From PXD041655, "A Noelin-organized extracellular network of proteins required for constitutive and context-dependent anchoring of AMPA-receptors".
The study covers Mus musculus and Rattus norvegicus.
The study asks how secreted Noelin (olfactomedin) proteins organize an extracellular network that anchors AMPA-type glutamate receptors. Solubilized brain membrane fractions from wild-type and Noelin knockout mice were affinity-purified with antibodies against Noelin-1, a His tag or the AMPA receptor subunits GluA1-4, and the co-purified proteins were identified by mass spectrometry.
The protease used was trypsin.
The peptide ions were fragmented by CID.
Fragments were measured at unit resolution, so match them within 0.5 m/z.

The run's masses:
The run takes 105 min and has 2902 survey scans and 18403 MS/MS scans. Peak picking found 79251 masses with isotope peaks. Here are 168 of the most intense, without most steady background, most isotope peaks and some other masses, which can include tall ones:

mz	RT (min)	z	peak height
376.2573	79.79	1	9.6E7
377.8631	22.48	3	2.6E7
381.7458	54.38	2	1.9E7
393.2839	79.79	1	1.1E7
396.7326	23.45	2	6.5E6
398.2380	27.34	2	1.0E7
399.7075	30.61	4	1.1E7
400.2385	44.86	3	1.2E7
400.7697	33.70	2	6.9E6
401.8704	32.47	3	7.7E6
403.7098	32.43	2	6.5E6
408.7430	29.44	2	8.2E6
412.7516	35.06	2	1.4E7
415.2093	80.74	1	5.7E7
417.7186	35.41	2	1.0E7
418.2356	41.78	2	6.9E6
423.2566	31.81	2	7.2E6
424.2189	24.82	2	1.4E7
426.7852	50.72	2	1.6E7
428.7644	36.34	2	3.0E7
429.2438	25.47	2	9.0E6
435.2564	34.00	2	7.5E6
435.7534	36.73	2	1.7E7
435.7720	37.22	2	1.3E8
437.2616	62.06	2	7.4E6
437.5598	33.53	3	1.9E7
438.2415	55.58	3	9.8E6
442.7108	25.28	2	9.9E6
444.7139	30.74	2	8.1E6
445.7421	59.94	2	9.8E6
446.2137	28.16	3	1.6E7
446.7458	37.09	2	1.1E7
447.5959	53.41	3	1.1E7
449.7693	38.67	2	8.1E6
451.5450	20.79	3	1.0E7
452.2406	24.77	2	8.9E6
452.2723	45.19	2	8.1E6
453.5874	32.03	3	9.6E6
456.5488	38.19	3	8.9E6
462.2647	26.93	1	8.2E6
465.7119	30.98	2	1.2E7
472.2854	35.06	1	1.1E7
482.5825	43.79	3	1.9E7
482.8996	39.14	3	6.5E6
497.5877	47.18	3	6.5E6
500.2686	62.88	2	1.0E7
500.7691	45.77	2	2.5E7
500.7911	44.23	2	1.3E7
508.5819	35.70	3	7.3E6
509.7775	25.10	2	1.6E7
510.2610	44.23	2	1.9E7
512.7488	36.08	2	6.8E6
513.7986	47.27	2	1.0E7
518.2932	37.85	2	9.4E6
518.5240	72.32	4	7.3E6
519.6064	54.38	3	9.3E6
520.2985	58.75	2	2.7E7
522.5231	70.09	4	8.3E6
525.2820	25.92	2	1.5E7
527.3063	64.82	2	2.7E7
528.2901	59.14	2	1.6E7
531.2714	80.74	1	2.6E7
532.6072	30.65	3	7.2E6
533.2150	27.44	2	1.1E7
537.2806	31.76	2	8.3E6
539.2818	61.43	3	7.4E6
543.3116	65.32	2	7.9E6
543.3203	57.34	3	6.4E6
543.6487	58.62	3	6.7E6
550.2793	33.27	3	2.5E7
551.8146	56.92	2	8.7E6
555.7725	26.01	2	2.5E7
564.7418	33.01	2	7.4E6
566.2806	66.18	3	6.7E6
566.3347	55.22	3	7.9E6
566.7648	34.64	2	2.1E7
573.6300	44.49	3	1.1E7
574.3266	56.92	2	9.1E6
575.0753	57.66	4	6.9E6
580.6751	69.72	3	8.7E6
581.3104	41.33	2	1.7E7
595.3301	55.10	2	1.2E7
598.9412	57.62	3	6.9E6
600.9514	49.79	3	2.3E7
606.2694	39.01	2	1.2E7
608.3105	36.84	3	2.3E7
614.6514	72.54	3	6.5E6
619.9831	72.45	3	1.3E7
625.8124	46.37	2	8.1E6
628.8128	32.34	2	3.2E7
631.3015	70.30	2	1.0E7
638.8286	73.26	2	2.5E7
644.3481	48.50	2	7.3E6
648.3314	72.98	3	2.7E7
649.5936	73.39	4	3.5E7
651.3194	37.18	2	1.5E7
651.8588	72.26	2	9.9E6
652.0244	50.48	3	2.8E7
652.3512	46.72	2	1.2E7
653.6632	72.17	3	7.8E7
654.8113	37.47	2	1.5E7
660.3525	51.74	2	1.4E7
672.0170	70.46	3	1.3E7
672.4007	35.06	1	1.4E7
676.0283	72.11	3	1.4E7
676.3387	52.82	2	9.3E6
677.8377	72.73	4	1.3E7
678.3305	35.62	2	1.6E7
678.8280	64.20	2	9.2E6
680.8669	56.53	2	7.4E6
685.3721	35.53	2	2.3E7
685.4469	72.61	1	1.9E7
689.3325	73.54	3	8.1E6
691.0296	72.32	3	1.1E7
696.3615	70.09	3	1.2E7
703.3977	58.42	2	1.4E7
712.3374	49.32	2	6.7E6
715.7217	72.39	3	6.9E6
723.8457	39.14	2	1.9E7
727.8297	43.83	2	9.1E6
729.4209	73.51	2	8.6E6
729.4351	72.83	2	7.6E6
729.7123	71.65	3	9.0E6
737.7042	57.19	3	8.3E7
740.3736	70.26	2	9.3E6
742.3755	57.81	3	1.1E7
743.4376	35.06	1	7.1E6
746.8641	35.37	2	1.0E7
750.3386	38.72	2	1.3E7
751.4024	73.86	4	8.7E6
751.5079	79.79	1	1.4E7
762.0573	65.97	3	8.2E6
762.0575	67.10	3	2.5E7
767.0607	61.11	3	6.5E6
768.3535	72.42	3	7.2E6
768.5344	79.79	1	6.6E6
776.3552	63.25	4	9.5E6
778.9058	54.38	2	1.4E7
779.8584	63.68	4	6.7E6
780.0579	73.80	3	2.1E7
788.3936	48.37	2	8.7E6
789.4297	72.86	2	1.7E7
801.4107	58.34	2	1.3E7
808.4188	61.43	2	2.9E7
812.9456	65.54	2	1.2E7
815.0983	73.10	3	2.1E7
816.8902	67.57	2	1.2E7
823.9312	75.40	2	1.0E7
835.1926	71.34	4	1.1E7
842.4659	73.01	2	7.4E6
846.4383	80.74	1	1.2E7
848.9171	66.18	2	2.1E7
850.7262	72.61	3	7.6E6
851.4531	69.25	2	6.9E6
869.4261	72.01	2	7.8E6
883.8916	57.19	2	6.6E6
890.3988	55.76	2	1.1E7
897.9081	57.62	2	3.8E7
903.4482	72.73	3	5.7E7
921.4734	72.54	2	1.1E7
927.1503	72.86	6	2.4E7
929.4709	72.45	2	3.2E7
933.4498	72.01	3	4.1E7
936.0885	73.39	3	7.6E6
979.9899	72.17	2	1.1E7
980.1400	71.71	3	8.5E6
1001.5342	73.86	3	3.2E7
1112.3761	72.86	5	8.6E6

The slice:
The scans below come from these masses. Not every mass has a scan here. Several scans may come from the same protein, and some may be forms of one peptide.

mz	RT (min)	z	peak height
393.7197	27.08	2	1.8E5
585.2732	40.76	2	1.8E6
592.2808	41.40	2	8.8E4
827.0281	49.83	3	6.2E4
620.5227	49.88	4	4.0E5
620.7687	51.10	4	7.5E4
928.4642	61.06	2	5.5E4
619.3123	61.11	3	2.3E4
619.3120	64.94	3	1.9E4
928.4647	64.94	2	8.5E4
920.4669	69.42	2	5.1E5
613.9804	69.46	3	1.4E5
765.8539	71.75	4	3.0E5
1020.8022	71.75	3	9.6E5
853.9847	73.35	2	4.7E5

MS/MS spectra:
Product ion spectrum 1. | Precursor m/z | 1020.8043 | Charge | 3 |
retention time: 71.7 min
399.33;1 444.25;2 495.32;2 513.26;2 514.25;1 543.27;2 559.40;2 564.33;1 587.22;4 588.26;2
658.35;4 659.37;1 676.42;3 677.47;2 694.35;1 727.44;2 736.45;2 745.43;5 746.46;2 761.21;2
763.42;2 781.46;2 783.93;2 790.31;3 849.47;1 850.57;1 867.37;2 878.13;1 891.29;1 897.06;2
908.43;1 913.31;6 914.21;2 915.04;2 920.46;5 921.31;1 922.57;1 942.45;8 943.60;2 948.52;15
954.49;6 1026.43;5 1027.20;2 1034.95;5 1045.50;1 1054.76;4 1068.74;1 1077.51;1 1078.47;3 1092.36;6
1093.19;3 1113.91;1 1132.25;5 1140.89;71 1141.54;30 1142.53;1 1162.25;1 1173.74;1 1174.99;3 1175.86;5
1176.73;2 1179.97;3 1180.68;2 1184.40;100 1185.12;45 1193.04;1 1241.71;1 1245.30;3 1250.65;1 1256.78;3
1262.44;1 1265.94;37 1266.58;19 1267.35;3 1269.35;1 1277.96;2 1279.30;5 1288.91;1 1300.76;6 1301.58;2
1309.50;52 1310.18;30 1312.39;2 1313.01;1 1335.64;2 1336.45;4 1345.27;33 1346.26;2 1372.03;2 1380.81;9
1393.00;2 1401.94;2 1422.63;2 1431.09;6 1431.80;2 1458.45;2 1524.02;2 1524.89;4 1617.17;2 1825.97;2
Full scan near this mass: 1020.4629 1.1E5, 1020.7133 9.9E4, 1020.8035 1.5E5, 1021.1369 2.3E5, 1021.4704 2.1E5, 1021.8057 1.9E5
Interpreted peaks: y19 2+ 1140.89, y20 2+ 1184.40, y21 2+ 1265.94, y22 2+ 1309.50, b18 2+ 942.45, b21 2+ 1141.54, y20-H2O 2+ 1174.99, b7-H2O 676.42, y25-H2O 3+ or y25-NH3 3+ 948.52, b7-H2O isotope 677.47
Rank 1: VTTAASYSPDQDAGFLQMHDFFQQDLK
How sure: 0.90

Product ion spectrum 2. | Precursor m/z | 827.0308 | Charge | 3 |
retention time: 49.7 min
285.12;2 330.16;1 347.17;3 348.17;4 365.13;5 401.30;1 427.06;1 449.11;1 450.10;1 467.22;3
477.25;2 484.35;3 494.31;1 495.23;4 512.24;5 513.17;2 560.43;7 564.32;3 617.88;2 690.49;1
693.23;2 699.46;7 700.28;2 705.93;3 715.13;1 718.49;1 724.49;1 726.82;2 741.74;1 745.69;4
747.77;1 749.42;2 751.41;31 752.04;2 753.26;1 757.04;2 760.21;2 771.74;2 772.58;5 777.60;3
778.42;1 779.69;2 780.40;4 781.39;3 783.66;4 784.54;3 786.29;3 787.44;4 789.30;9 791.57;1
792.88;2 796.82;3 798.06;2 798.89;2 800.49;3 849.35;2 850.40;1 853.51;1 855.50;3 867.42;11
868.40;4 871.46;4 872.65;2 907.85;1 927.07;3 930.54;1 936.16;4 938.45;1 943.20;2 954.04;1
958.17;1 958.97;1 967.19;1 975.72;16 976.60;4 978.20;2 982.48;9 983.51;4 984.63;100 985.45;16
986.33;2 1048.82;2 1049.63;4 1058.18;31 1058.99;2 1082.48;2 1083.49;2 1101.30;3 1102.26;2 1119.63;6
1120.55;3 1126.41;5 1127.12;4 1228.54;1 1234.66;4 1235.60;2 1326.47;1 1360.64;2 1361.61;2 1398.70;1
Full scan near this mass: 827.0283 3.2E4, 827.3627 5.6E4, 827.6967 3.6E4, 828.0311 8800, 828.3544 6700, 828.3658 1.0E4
Interpreted peaks: y4 564.32, y6 780.40, y7 867.42, y8 982.48, y9 1119.63, y9 2+ 560.43, y10 1234.66, y10 2+ 617.88, y11 2+ 699.46, y14 2+ 871.46, y16 2+ 984.63, y17 2+ 1058.18, y18 2+ 1126.41, y18 3+ 751.41, y19 3+ 789.30, b3 365.13, b4 512.24, b9 1082.48, y7-H2O 849.35, b3-NH3 348.17, b4-NH3 495.23, y16-H2O 2+ or y16-NH3 2+ 975.72, b4 isotope 513.17, y7-H2O isotope 850.40, y7 isotope 868.40, y8 isotope 983.51, b9 isotope 1083.49, y9 isotope 1120.55, y10 isotope 1235.60
Rank 1: INHFPEDNDYDHDSSEYLLR
How sure: 0.99

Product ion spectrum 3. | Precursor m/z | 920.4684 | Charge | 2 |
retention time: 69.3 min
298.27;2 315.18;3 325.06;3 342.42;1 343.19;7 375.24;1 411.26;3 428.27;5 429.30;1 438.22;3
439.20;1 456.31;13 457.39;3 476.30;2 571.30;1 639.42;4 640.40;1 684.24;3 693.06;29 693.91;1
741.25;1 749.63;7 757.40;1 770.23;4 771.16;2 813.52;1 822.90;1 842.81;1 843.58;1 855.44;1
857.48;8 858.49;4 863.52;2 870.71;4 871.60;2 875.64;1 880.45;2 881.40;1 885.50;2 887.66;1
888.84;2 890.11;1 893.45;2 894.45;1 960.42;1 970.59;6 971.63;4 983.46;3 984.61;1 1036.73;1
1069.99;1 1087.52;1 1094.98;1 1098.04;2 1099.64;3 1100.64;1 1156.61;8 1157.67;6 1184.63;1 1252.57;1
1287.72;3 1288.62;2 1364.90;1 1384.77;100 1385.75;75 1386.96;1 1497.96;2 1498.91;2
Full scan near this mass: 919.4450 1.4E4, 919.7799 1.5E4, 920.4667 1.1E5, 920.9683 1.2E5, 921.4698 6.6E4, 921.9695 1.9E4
Interpreted peaks: y4 476.30, y5 639.42, y6 770.23, y7 857.48, y8 970.59, y9 1099.64, y10 1156.61, y11 1287.72, y12 1384.77, y12 2+ 693.06, y13 1497.96, y13 2+ 749.63, b4 343.19, b5 456.31, b9 870.71, b10 983.46, b4-H2O 325.06, b5-H2O 438.22, a4 315.18, a5 428.27, b5-H2O isotope 439.20, b5 isotope 457.39, y5 isotope 640.40, y6 isotope 771.16, y7 isotope 858.49, b9 isotope 871.60, y8 isotope 971.63, b10 isotope 984.61, y9 isotope 1100.64, y10 isotope 1157.67, y11 isotope 1288.62, y12 isotope 1385.75, y13 isotope 1498.91
Rank 1: ITGAIPMGELSMYTLSR
How sure: 0.99

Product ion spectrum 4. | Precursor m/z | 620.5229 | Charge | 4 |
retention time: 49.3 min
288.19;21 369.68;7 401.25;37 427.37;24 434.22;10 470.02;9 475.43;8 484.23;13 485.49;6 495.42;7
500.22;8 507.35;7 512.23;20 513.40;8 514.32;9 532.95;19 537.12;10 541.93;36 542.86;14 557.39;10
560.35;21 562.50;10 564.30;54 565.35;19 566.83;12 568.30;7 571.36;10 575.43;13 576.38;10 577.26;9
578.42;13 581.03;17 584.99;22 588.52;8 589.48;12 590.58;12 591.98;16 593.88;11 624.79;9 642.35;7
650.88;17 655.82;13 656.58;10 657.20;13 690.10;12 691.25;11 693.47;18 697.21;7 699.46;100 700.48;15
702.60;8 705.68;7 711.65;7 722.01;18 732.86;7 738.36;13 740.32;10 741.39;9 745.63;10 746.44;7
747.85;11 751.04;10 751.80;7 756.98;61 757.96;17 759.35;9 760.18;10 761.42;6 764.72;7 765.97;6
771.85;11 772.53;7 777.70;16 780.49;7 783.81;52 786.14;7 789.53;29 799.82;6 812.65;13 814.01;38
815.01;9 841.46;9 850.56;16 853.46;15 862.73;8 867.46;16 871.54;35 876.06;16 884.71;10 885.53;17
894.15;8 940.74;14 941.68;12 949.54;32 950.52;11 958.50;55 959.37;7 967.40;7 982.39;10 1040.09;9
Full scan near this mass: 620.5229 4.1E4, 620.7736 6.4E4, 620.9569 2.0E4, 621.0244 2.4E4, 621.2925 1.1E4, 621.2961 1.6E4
Same neutral mass as scan 2, at another charge and at about the same time. The peaks in common include that scan's b4, y4, y6, y7, y8, y11 2+ and y14 2+.
Interpreted peaks: y2 288.19, y3 401.25, y4 564.30, y6 780.49, y7 867.46, y8 982.39, y11 2+ 699.46, y12 2+ 756.98, y13 2+ 814.01, y14 2+ 871.54, b4 512.23, b6 738.36, b6 2+ 369.68, b7 2+ 427.37, b8 967.40, b9 2+ 541.93, b14 2+ 850.56, b16 2+ 958.50, b17 2+ 1040.09, b16-H2O 2+ 949.54, b8 2+ or a4 484.23, b4 isotope 513.40, y4 isotope 565.35
Rank 1: INHFPEDNDYDHDSSEYLLR
How sure: 0.99

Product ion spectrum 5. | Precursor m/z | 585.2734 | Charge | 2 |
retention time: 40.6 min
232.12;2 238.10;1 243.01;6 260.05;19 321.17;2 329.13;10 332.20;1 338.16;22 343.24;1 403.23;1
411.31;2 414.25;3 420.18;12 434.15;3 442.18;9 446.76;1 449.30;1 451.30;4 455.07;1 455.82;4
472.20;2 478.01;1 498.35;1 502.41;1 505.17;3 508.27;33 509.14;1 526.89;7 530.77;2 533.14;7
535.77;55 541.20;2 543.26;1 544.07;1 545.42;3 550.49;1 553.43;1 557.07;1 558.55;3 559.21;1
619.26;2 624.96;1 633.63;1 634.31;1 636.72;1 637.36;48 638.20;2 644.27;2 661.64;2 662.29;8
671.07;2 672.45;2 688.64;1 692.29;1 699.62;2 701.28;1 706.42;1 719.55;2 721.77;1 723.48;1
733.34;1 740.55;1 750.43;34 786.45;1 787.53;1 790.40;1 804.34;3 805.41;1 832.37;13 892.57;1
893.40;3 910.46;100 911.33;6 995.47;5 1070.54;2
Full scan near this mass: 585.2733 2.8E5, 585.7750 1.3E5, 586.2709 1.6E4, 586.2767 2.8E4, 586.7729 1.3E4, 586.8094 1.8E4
Interpreted peaks: y2 338.16, y3 451.30, y4 508.27, y5 637.36, y6 750.43, y7 910.46, y7 2+ 455.82, y8 1070.54, y8 2+ 535.77, b2 260.05, b3 420.18, b4 533.14, b5 662.29, b7 832.37, b8 995.47, y2-NH3 321.17, y7-NH3 893.40, b5-H2O 644.27, a2 232.12, a4 505.17, a7 804.34, y4 isotope 509.14, y5 isotope 638.20, y7 isotope 911.33
Rank 1: VC[+57.0215]C[+57.0215]IEGIYR
How sure: 0.99

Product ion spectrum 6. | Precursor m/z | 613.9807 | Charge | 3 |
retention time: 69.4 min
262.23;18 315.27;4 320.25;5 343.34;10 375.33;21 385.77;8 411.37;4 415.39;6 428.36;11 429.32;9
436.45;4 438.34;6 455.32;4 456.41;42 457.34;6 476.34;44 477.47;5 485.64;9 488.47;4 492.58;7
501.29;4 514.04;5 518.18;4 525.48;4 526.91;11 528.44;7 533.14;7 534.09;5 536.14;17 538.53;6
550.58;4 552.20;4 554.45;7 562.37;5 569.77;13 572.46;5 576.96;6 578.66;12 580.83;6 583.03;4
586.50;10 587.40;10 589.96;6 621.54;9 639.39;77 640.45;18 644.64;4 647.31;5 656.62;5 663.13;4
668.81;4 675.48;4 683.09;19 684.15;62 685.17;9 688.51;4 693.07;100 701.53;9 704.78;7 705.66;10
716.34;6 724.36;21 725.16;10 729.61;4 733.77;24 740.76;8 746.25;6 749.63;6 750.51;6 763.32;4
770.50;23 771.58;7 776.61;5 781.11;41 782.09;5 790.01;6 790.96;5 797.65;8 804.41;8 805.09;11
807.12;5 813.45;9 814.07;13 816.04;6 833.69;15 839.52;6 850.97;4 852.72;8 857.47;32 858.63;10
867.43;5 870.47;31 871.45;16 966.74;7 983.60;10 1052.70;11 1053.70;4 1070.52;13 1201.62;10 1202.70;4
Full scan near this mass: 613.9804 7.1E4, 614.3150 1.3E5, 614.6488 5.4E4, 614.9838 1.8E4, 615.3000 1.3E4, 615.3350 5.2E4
Same neutral mass as scan 3, in a different charge state and at about the same time. Shared peaks include scan 3's b5, b9, b10, y4, y5, y6, y7 and y12 2+.
Interpreted peaks: y2 262.23, y3 375.33, y4 476.34, y5 639.39, y6 770.50, y7 857.47, y8 2+ 485.64, y10 2+ 578.66, y12 2+ 693.07, y15 2+ 813.45, b4 343.34, b5 456.41, b9 870.47, b10 983.60, b11 1070.52, b11 2+ 536.14, b12 1201.62, b13 2+ 683.09, b14 2+ 733.77, b16 2+ 833.69, b5-H2O 438.34, b11-H2O 2+ 526.91, b14-H2O 2+ 724.36, b15-H2O 2+ 781.11, a5 428.36, b5 isotope 457.34, y4 isotope 477.47, y5 isotope 640.45, y6 isotope 771.58, y7 isotope 858.63, b9 isotope 871.45, b12 isotope 1202.70
Rank 1: ITGAIPMGELSMYTLSR
How sure: 0.99

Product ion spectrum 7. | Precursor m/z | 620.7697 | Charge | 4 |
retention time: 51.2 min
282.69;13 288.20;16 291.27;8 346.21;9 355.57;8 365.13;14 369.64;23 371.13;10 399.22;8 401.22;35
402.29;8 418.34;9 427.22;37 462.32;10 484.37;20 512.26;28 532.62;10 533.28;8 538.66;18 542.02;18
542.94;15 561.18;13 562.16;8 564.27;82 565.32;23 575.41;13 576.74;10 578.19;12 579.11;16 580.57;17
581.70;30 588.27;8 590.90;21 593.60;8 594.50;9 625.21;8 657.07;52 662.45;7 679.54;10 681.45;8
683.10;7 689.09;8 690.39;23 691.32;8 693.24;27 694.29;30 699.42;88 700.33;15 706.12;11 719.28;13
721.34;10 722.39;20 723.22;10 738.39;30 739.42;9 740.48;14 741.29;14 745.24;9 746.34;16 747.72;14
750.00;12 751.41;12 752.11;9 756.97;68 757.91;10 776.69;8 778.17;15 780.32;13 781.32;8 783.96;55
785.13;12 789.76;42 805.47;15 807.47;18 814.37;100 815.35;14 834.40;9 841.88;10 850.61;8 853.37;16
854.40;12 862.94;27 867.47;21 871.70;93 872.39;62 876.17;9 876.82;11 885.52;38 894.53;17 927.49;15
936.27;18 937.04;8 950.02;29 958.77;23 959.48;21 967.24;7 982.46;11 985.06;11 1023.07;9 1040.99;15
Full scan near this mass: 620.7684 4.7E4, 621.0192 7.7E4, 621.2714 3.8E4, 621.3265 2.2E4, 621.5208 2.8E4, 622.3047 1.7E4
Against scan 2, the neutral mass is about 0.98 Da heavier. Shared peaks include that scan's y4, y6, y7, y8, y11 2+, y14 2+, y16 2+ and y19 3+.
Interpreted peaks: y2 288.20, y3 401.22, y4 564.27, y6 780.32, y7 867.47, y8 982.46, y11 2+ 699.42, y12 2+ 756.97, y13 2+ 814.37, y14 2+ 871.70, y14 3+ 581.70, y16 2+ 985.06, y16 3+ 657.07, y19 3+ 789.76, b3 365.13, b4 512.26, b6 738.39, b6 2+ 369.64, b7 853.37, b7 2+ 427.22, b11 2+ 681.45, b12 2+ 750.00, b13 2+ 807.47, b15 2+ 894.53, b17 3+ 694.29, b6-NH3 721.34, b15-H2O 2+ 885.52, y3 isotope 402.29, y4 isotope 565.32, b6 isotope 739.42, y6 isotope 781.32
Rank 1: INHFPEDN[+0.9840]DYDHDSSEYLLR
How sure: 0.90

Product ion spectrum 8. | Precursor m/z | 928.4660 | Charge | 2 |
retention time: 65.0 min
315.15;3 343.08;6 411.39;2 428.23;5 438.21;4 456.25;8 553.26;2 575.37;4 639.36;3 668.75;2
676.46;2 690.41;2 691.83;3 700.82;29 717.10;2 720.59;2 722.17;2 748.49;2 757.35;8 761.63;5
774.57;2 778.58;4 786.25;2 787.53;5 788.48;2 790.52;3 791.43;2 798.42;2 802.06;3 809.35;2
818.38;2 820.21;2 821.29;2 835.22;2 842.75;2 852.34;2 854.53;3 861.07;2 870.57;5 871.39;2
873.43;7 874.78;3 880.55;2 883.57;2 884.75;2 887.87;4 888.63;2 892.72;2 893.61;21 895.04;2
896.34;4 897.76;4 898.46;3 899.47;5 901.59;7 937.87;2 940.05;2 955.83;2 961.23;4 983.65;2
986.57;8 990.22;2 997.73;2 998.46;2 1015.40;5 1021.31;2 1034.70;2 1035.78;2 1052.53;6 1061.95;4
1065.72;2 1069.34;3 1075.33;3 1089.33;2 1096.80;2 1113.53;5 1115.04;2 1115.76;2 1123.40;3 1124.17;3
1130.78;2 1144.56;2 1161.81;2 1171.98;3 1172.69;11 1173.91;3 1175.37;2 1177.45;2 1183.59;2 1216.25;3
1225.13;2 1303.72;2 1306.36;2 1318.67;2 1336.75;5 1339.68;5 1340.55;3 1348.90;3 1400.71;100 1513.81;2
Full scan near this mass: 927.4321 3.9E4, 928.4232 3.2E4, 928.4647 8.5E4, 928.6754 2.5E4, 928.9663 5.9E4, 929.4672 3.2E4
Against scan 3, the neutral mass is about 16.00 Da heavier. The peaks in common include that scan's b5, b9, b10 and y5. Shifted by that mass: scan 3's y6 to 786.25, y7 to 873.43, y8 to 986.57, y10 to 1172.69, y11 to 1303.72.
Interpreted peaks: y5 639.36, y6 786.25, y7 873.43, y8 986.57, y10 1172.69, y11 1303.72, y12 1400.71, y12 2+ 700.82, y13 2+ 757.35, b5 456.25, b9 870.57, b10 983.65, b5-H2O 438.21, b11-H2O 1052.53, b9 isotope 871.39
Rank 1: ITGAIPMGELSM[+15.9949]YTLSR
How sure: 0.99

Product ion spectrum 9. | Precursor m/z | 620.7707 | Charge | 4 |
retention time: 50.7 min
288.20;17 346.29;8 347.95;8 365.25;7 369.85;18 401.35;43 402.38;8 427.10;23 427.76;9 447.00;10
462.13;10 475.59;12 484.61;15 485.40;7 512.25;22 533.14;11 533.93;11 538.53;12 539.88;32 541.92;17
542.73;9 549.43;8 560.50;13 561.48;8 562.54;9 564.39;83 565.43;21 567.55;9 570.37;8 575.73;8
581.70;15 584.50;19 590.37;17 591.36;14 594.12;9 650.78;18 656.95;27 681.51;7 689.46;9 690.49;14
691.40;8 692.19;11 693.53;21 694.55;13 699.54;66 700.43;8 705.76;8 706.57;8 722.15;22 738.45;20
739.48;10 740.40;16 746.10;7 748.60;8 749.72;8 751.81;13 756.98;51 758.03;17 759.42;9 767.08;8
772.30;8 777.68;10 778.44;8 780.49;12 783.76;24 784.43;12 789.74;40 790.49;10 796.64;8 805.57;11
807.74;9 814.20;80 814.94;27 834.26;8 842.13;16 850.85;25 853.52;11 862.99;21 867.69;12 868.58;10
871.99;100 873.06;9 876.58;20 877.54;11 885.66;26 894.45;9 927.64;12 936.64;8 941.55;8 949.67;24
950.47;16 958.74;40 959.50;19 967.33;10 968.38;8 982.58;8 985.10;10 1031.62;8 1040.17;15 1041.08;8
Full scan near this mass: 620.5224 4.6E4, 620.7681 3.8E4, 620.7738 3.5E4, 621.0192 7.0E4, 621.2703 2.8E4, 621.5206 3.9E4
Same precursor as scan 7. The peaks in common include that scan's y6, y8, y11 2+, y12 2+, y13 2+, y14 2+, y16 2+ and y19 3+.
Interpreted peaks: y2 288.20, y3 401.35, y4 564.39, y5 693.53, y6 780.49, y8 982.58, y11 2+ 699.54, y12 2+ 756.98, y13 2+ 814.20, y14 2+ 871.99, y15 2+ 936.64, y16 2+ 985.10, y19 3+ 789.74, b3 365.25, b4 512.25, b6 738.45, b6 2+ 369.85, b7 853.52, b11 2+ 681.51, b14 2+ 850.85, b15 2+ 894.45, b16 2+ 958.74, b17-H2O 2+ 1031.62, y3 isotope 402.38, y4 isotope 565.43, b6 isotope 739.48
Rank 1: INHFPEDN[+0.9840]DYDHDSSEYLLR
How sure: 0.95

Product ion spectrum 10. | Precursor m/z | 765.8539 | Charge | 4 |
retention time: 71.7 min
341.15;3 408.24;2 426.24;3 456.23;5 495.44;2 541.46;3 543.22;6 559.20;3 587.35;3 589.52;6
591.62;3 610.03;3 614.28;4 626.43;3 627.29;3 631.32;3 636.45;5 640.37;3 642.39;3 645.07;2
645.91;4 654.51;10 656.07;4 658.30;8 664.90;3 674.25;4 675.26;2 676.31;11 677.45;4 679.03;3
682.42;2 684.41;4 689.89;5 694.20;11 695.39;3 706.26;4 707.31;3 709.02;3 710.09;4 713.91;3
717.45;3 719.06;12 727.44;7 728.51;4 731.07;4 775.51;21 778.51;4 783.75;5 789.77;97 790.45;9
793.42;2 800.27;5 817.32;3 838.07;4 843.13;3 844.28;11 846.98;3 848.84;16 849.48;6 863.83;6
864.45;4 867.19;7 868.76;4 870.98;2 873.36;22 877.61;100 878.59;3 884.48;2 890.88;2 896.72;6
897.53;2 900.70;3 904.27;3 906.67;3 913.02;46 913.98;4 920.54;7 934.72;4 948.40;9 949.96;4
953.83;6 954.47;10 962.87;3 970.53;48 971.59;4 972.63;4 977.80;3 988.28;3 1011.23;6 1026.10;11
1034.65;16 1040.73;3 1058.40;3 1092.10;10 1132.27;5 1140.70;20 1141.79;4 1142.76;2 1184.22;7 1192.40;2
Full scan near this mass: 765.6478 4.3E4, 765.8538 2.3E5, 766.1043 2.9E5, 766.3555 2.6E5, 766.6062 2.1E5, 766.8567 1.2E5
Interpreted peaks: y5 631.32, y6 778.51, y11 2+ 719.06, y12 2+ 775.51, y13 2+ 848.84, y14 2+ 877.61, y15 2+ 913.02, y16 2+ 970.53, y17 2+ 1034.65, y18 2+ 1092.10, y19 2+ 1140.70, y20 3+ 789.77, y21 3+ 844.28, y22 3+ 873.36, y25 3+ 954.47, b7 694.20, b13 2+ 654.51, b7-H2O 676.31, b7-H2O isotope 677.45, b7 isotope 695.39
Rank 1: VTTAASYSPDQDAGFLQMHDFFQQDLK
How sure: 0.99

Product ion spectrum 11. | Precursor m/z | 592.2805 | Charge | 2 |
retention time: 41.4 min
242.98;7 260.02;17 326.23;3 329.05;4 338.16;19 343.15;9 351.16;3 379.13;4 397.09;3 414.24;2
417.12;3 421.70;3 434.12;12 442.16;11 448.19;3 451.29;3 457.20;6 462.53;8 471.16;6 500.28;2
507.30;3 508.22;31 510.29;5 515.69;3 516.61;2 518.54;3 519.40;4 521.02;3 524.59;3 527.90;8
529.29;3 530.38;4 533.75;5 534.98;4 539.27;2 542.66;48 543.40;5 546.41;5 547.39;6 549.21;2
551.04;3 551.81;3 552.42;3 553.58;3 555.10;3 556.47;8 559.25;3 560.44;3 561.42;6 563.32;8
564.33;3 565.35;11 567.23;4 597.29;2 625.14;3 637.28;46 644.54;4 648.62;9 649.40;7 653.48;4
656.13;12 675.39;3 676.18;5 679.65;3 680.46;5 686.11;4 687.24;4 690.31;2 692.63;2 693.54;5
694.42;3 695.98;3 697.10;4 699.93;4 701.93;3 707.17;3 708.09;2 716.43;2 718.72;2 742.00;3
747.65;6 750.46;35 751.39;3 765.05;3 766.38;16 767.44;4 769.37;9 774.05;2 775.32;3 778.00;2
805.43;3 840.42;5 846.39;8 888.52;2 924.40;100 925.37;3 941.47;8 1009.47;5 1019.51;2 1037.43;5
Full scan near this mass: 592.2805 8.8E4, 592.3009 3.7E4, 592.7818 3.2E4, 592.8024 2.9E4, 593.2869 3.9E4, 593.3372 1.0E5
Compared with scan 5, the neutral mass is about 14.01 Da heavier. Shared peaks include scan 5's b2, y2, y3, y4, y5 and y6. Moved by the same mass: scan 5's b3 to 434.12, b5 to 676.18, b7 to 846.39, b8 to 1009.47, y7 to 924.40.
Interpreted peaks: y2 338.16, y3 451.29, y4 508.22, y5 637.28, y6 750.46, y7 924.40, y8 2+ 542.66, b2 260.02, b3 434.12, b5 676.18, b7 846.39, b8 1009.47, y6 isotope 751.39, y7 isotope 925.37
Rank 1: VC[+57.0215]C[+71.0371]IEGIYR
How sure: 0.90

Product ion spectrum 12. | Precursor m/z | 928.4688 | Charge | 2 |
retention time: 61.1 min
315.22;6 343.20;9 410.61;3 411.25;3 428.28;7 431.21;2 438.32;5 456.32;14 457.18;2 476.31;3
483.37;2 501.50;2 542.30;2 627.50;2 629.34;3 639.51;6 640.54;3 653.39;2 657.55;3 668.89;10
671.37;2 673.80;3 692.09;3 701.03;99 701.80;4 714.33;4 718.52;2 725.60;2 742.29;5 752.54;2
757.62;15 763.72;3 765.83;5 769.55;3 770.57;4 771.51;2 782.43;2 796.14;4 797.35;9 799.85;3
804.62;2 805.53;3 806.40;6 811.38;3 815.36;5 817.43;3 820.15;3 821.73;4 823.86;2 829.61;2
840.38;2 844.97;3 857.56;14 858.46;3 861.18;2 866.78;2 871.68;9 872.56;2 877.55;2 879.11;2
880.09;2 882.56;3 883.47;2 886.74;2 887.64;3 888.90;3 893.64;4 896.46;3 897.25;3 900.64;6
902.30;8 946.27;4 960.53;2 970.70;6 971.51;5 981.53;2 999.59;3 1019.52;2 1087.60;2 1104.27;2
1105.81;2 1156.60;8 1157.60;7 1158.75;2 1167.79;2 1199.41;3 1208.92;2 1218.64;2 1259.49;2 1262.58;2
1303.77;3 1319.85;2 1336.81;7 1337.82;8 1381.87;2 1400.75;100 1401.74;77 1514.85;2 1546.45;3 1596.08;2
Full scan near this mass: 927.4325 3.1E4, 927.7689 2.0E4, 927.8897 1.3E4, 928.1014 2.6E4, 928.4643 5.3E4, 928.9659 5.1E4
The same precursor as scan 8, but 4 min earlier. A modification may sit on another residue here, which would move the fragments between the two sites. The peaks in common include scan 8's b5, y5, y11, y12 and y12 2+.
Interpreted peaks: y4 476.31, y5 639.51, y6 770.57, y7 857.56, y8 970.70, y10 1156.60, y11 1303.77, y12 1400.75, y12 2+ 701.03, b4 343.20, b5 456.32, b9 886.74, b10 999.59, b5-H2O 438.32, b10-H2O 981.53, a4 315.22, b8 or y13 2+ 757.62, b5 isotope 457.18, y5 isotope 640.54, y6 isotope 771.51, y7 isotope 858.46, y10 isotope 1157.60, y12 isotope 1401.74
Rank 1: ITGAIPM[+15.9949]GELSMYTLSR
How sure: 0.99

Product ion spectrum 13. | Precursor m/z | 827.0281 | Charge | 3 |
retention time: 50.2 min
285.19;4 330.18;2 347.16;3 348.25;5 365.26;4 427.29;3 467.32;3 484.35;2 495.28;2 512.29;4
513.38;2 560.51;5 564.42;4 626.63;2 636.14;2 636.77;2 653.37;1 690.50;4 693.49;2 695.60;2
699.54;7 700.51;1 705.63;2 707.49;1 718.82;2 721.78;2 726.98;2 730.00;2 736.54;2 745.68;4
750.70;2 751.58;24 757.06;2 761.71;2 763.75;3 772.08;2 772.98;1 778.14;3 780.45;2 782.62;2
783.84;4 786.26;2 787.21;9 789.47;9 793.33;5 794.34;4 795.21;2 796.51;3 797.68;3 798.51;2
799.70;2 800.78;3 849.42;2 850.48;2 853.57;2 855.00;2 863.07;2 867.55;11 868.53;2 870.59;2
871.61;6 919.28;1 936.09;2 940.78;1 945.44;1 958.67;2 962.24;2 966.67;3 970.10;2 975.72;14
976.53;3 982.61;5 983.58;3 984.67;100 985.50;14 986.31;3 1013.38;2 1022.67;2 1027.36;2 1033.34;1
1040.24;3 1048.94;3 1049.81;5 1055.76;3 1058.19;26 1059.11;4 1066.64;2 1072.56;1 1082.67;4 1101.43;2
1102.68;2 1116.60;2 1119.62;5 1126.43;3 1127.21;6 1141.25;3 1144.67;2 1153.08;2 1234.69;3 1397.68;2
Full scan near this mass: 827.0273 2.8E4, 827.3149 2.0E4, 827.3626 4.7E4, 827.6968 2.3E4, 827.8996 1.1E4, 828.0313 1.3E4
Same neutral mass as scan 4, in a different charge state. Shared peaks include that scan's b4, b7 2+, y4, y7, y8, y11 2+ and y14 2+.
Interpreted peaks: y4 564.42, y7 867.55, y8 982.61, y9 1119.62, y10 1234.69, y11 1397.68, y11 2+ 699.54, y14 2+ 871.61, y15 2+ 936.09, y16 2+ 984.67, y17 2+ 1058.19, y18 3+ 751.58, y19 3+ 789.47, b3 365.26, b4 512.29, b7 853.57, b7 2+ 427.29, y16-H2O 2+ 975.72, b3-NH3 348.25, b4-NH3 495.28, y7 isotope 868.53, y8 isotope 983.58
Rank 1: INHFPEDNDYDHDSSEYLLR
How sure: 0.99

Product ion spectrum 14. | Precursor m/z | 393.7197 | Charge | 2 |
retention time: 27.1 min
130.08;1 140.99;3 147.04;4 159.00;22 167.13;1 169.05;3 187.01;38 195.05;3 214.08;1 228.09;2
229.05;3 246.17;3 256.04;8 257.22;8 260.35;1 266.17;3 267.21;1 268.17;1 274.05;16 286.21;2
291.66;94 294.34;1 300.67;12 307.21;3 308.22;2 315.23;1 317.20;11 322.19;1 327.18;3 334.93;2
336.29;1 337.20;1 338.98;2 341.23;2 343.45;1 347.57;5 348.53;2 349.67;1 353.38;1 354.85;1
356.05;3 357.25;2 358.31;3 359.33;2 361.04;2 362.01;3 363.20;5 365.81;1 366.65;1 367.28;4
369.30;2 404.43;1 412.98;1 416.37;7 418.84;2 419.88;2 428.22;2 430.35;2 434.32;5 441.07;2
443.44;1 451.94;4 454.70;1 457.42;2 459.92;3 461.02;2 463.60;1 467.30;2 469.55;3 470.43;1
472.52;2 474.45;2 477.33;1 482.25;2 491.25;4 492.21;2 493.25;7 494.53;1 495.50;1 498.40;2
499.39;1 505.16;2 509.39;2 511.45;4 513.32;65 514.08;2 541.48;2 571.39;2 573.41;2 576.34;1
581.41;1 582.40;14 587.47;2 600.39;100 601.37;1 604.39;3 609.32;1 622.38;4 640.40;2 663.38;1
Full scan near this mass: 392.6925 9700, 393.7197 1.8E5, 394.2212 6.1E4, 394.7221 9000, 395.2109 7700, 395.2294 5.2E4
Interpreted peaks: y1 147.04, y3 317.20, y4 416.37, y5 513.32, y5 2+ 257.22, y6 600.39, y6 2+ 300.67, b2 187.01, b3 274.05, y6-H2O 582.40, y6-H2O 2+ 291.66, b2-H2O 169.05, b3-H2O 256.04, b7-H2O 622.38, a2 159.00, a3 246.17, y6 isotope 601.37
Rank 1: DASPVGLK
How sure: 0.99

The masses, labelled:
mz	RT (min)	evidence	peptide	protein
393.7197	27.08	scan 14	DASPVGLK	Cacng4
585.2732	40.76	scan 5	VC[+57.0215]C[+57.0215]IEGIYR	Cacng4
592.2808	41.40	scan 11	VC[+57.0215]C[+71.0371]IEGIYR	Cacng4
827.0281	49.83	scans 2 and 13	INHFPEDNDYDHDSSEYLLR	Cacng4
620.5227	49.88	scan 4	INHFPEDNDYDHDSSEYLLR	Cacng4
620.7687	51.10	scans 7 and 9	INHFPEDN[+0.9840]DYDHDSSEYLLR	Cacng4
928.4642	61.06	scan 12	ITGAIPM[+15.9949]GELSMYTLSR	Cacng4
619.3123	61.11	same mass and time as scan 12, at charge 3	ITGAIPM[+15.9949]GELSMYTLSR	Cacng4
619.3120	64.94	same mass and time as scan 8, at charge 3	ITGAIPMGELSM[+15.9949]YTLSR	Cacng4
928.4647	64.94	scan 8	ITGAIPMGELSM[+15.9949]YTLSR	Cacng4
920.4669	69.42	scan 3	ITGAIPMGELSMYTLSR	Cacng4
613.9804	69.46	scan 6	ITGAIPMGELSMYTLSR	Cacng4
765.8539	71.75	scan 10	VTTAASYSPDQDAGFLQMHDFFQQDLK	Cacng4
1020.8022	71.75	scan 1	VTTAASYSPDQDAGFLQMHDFFQQDLK	Cacng4
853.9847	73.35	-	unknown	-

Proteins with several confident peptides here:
- Scans 1, 2, 3, 4, 5, 6, 7, 8, 9, 10, 11, 12, 13 and 14: 5 peptides of Voltage-dependent calcium channel gamma-4 subunit (Cacng4, Q9JJV4). These scans cover residues 69-77, 83-102, 257-281 and 286-312 of its 327 residues.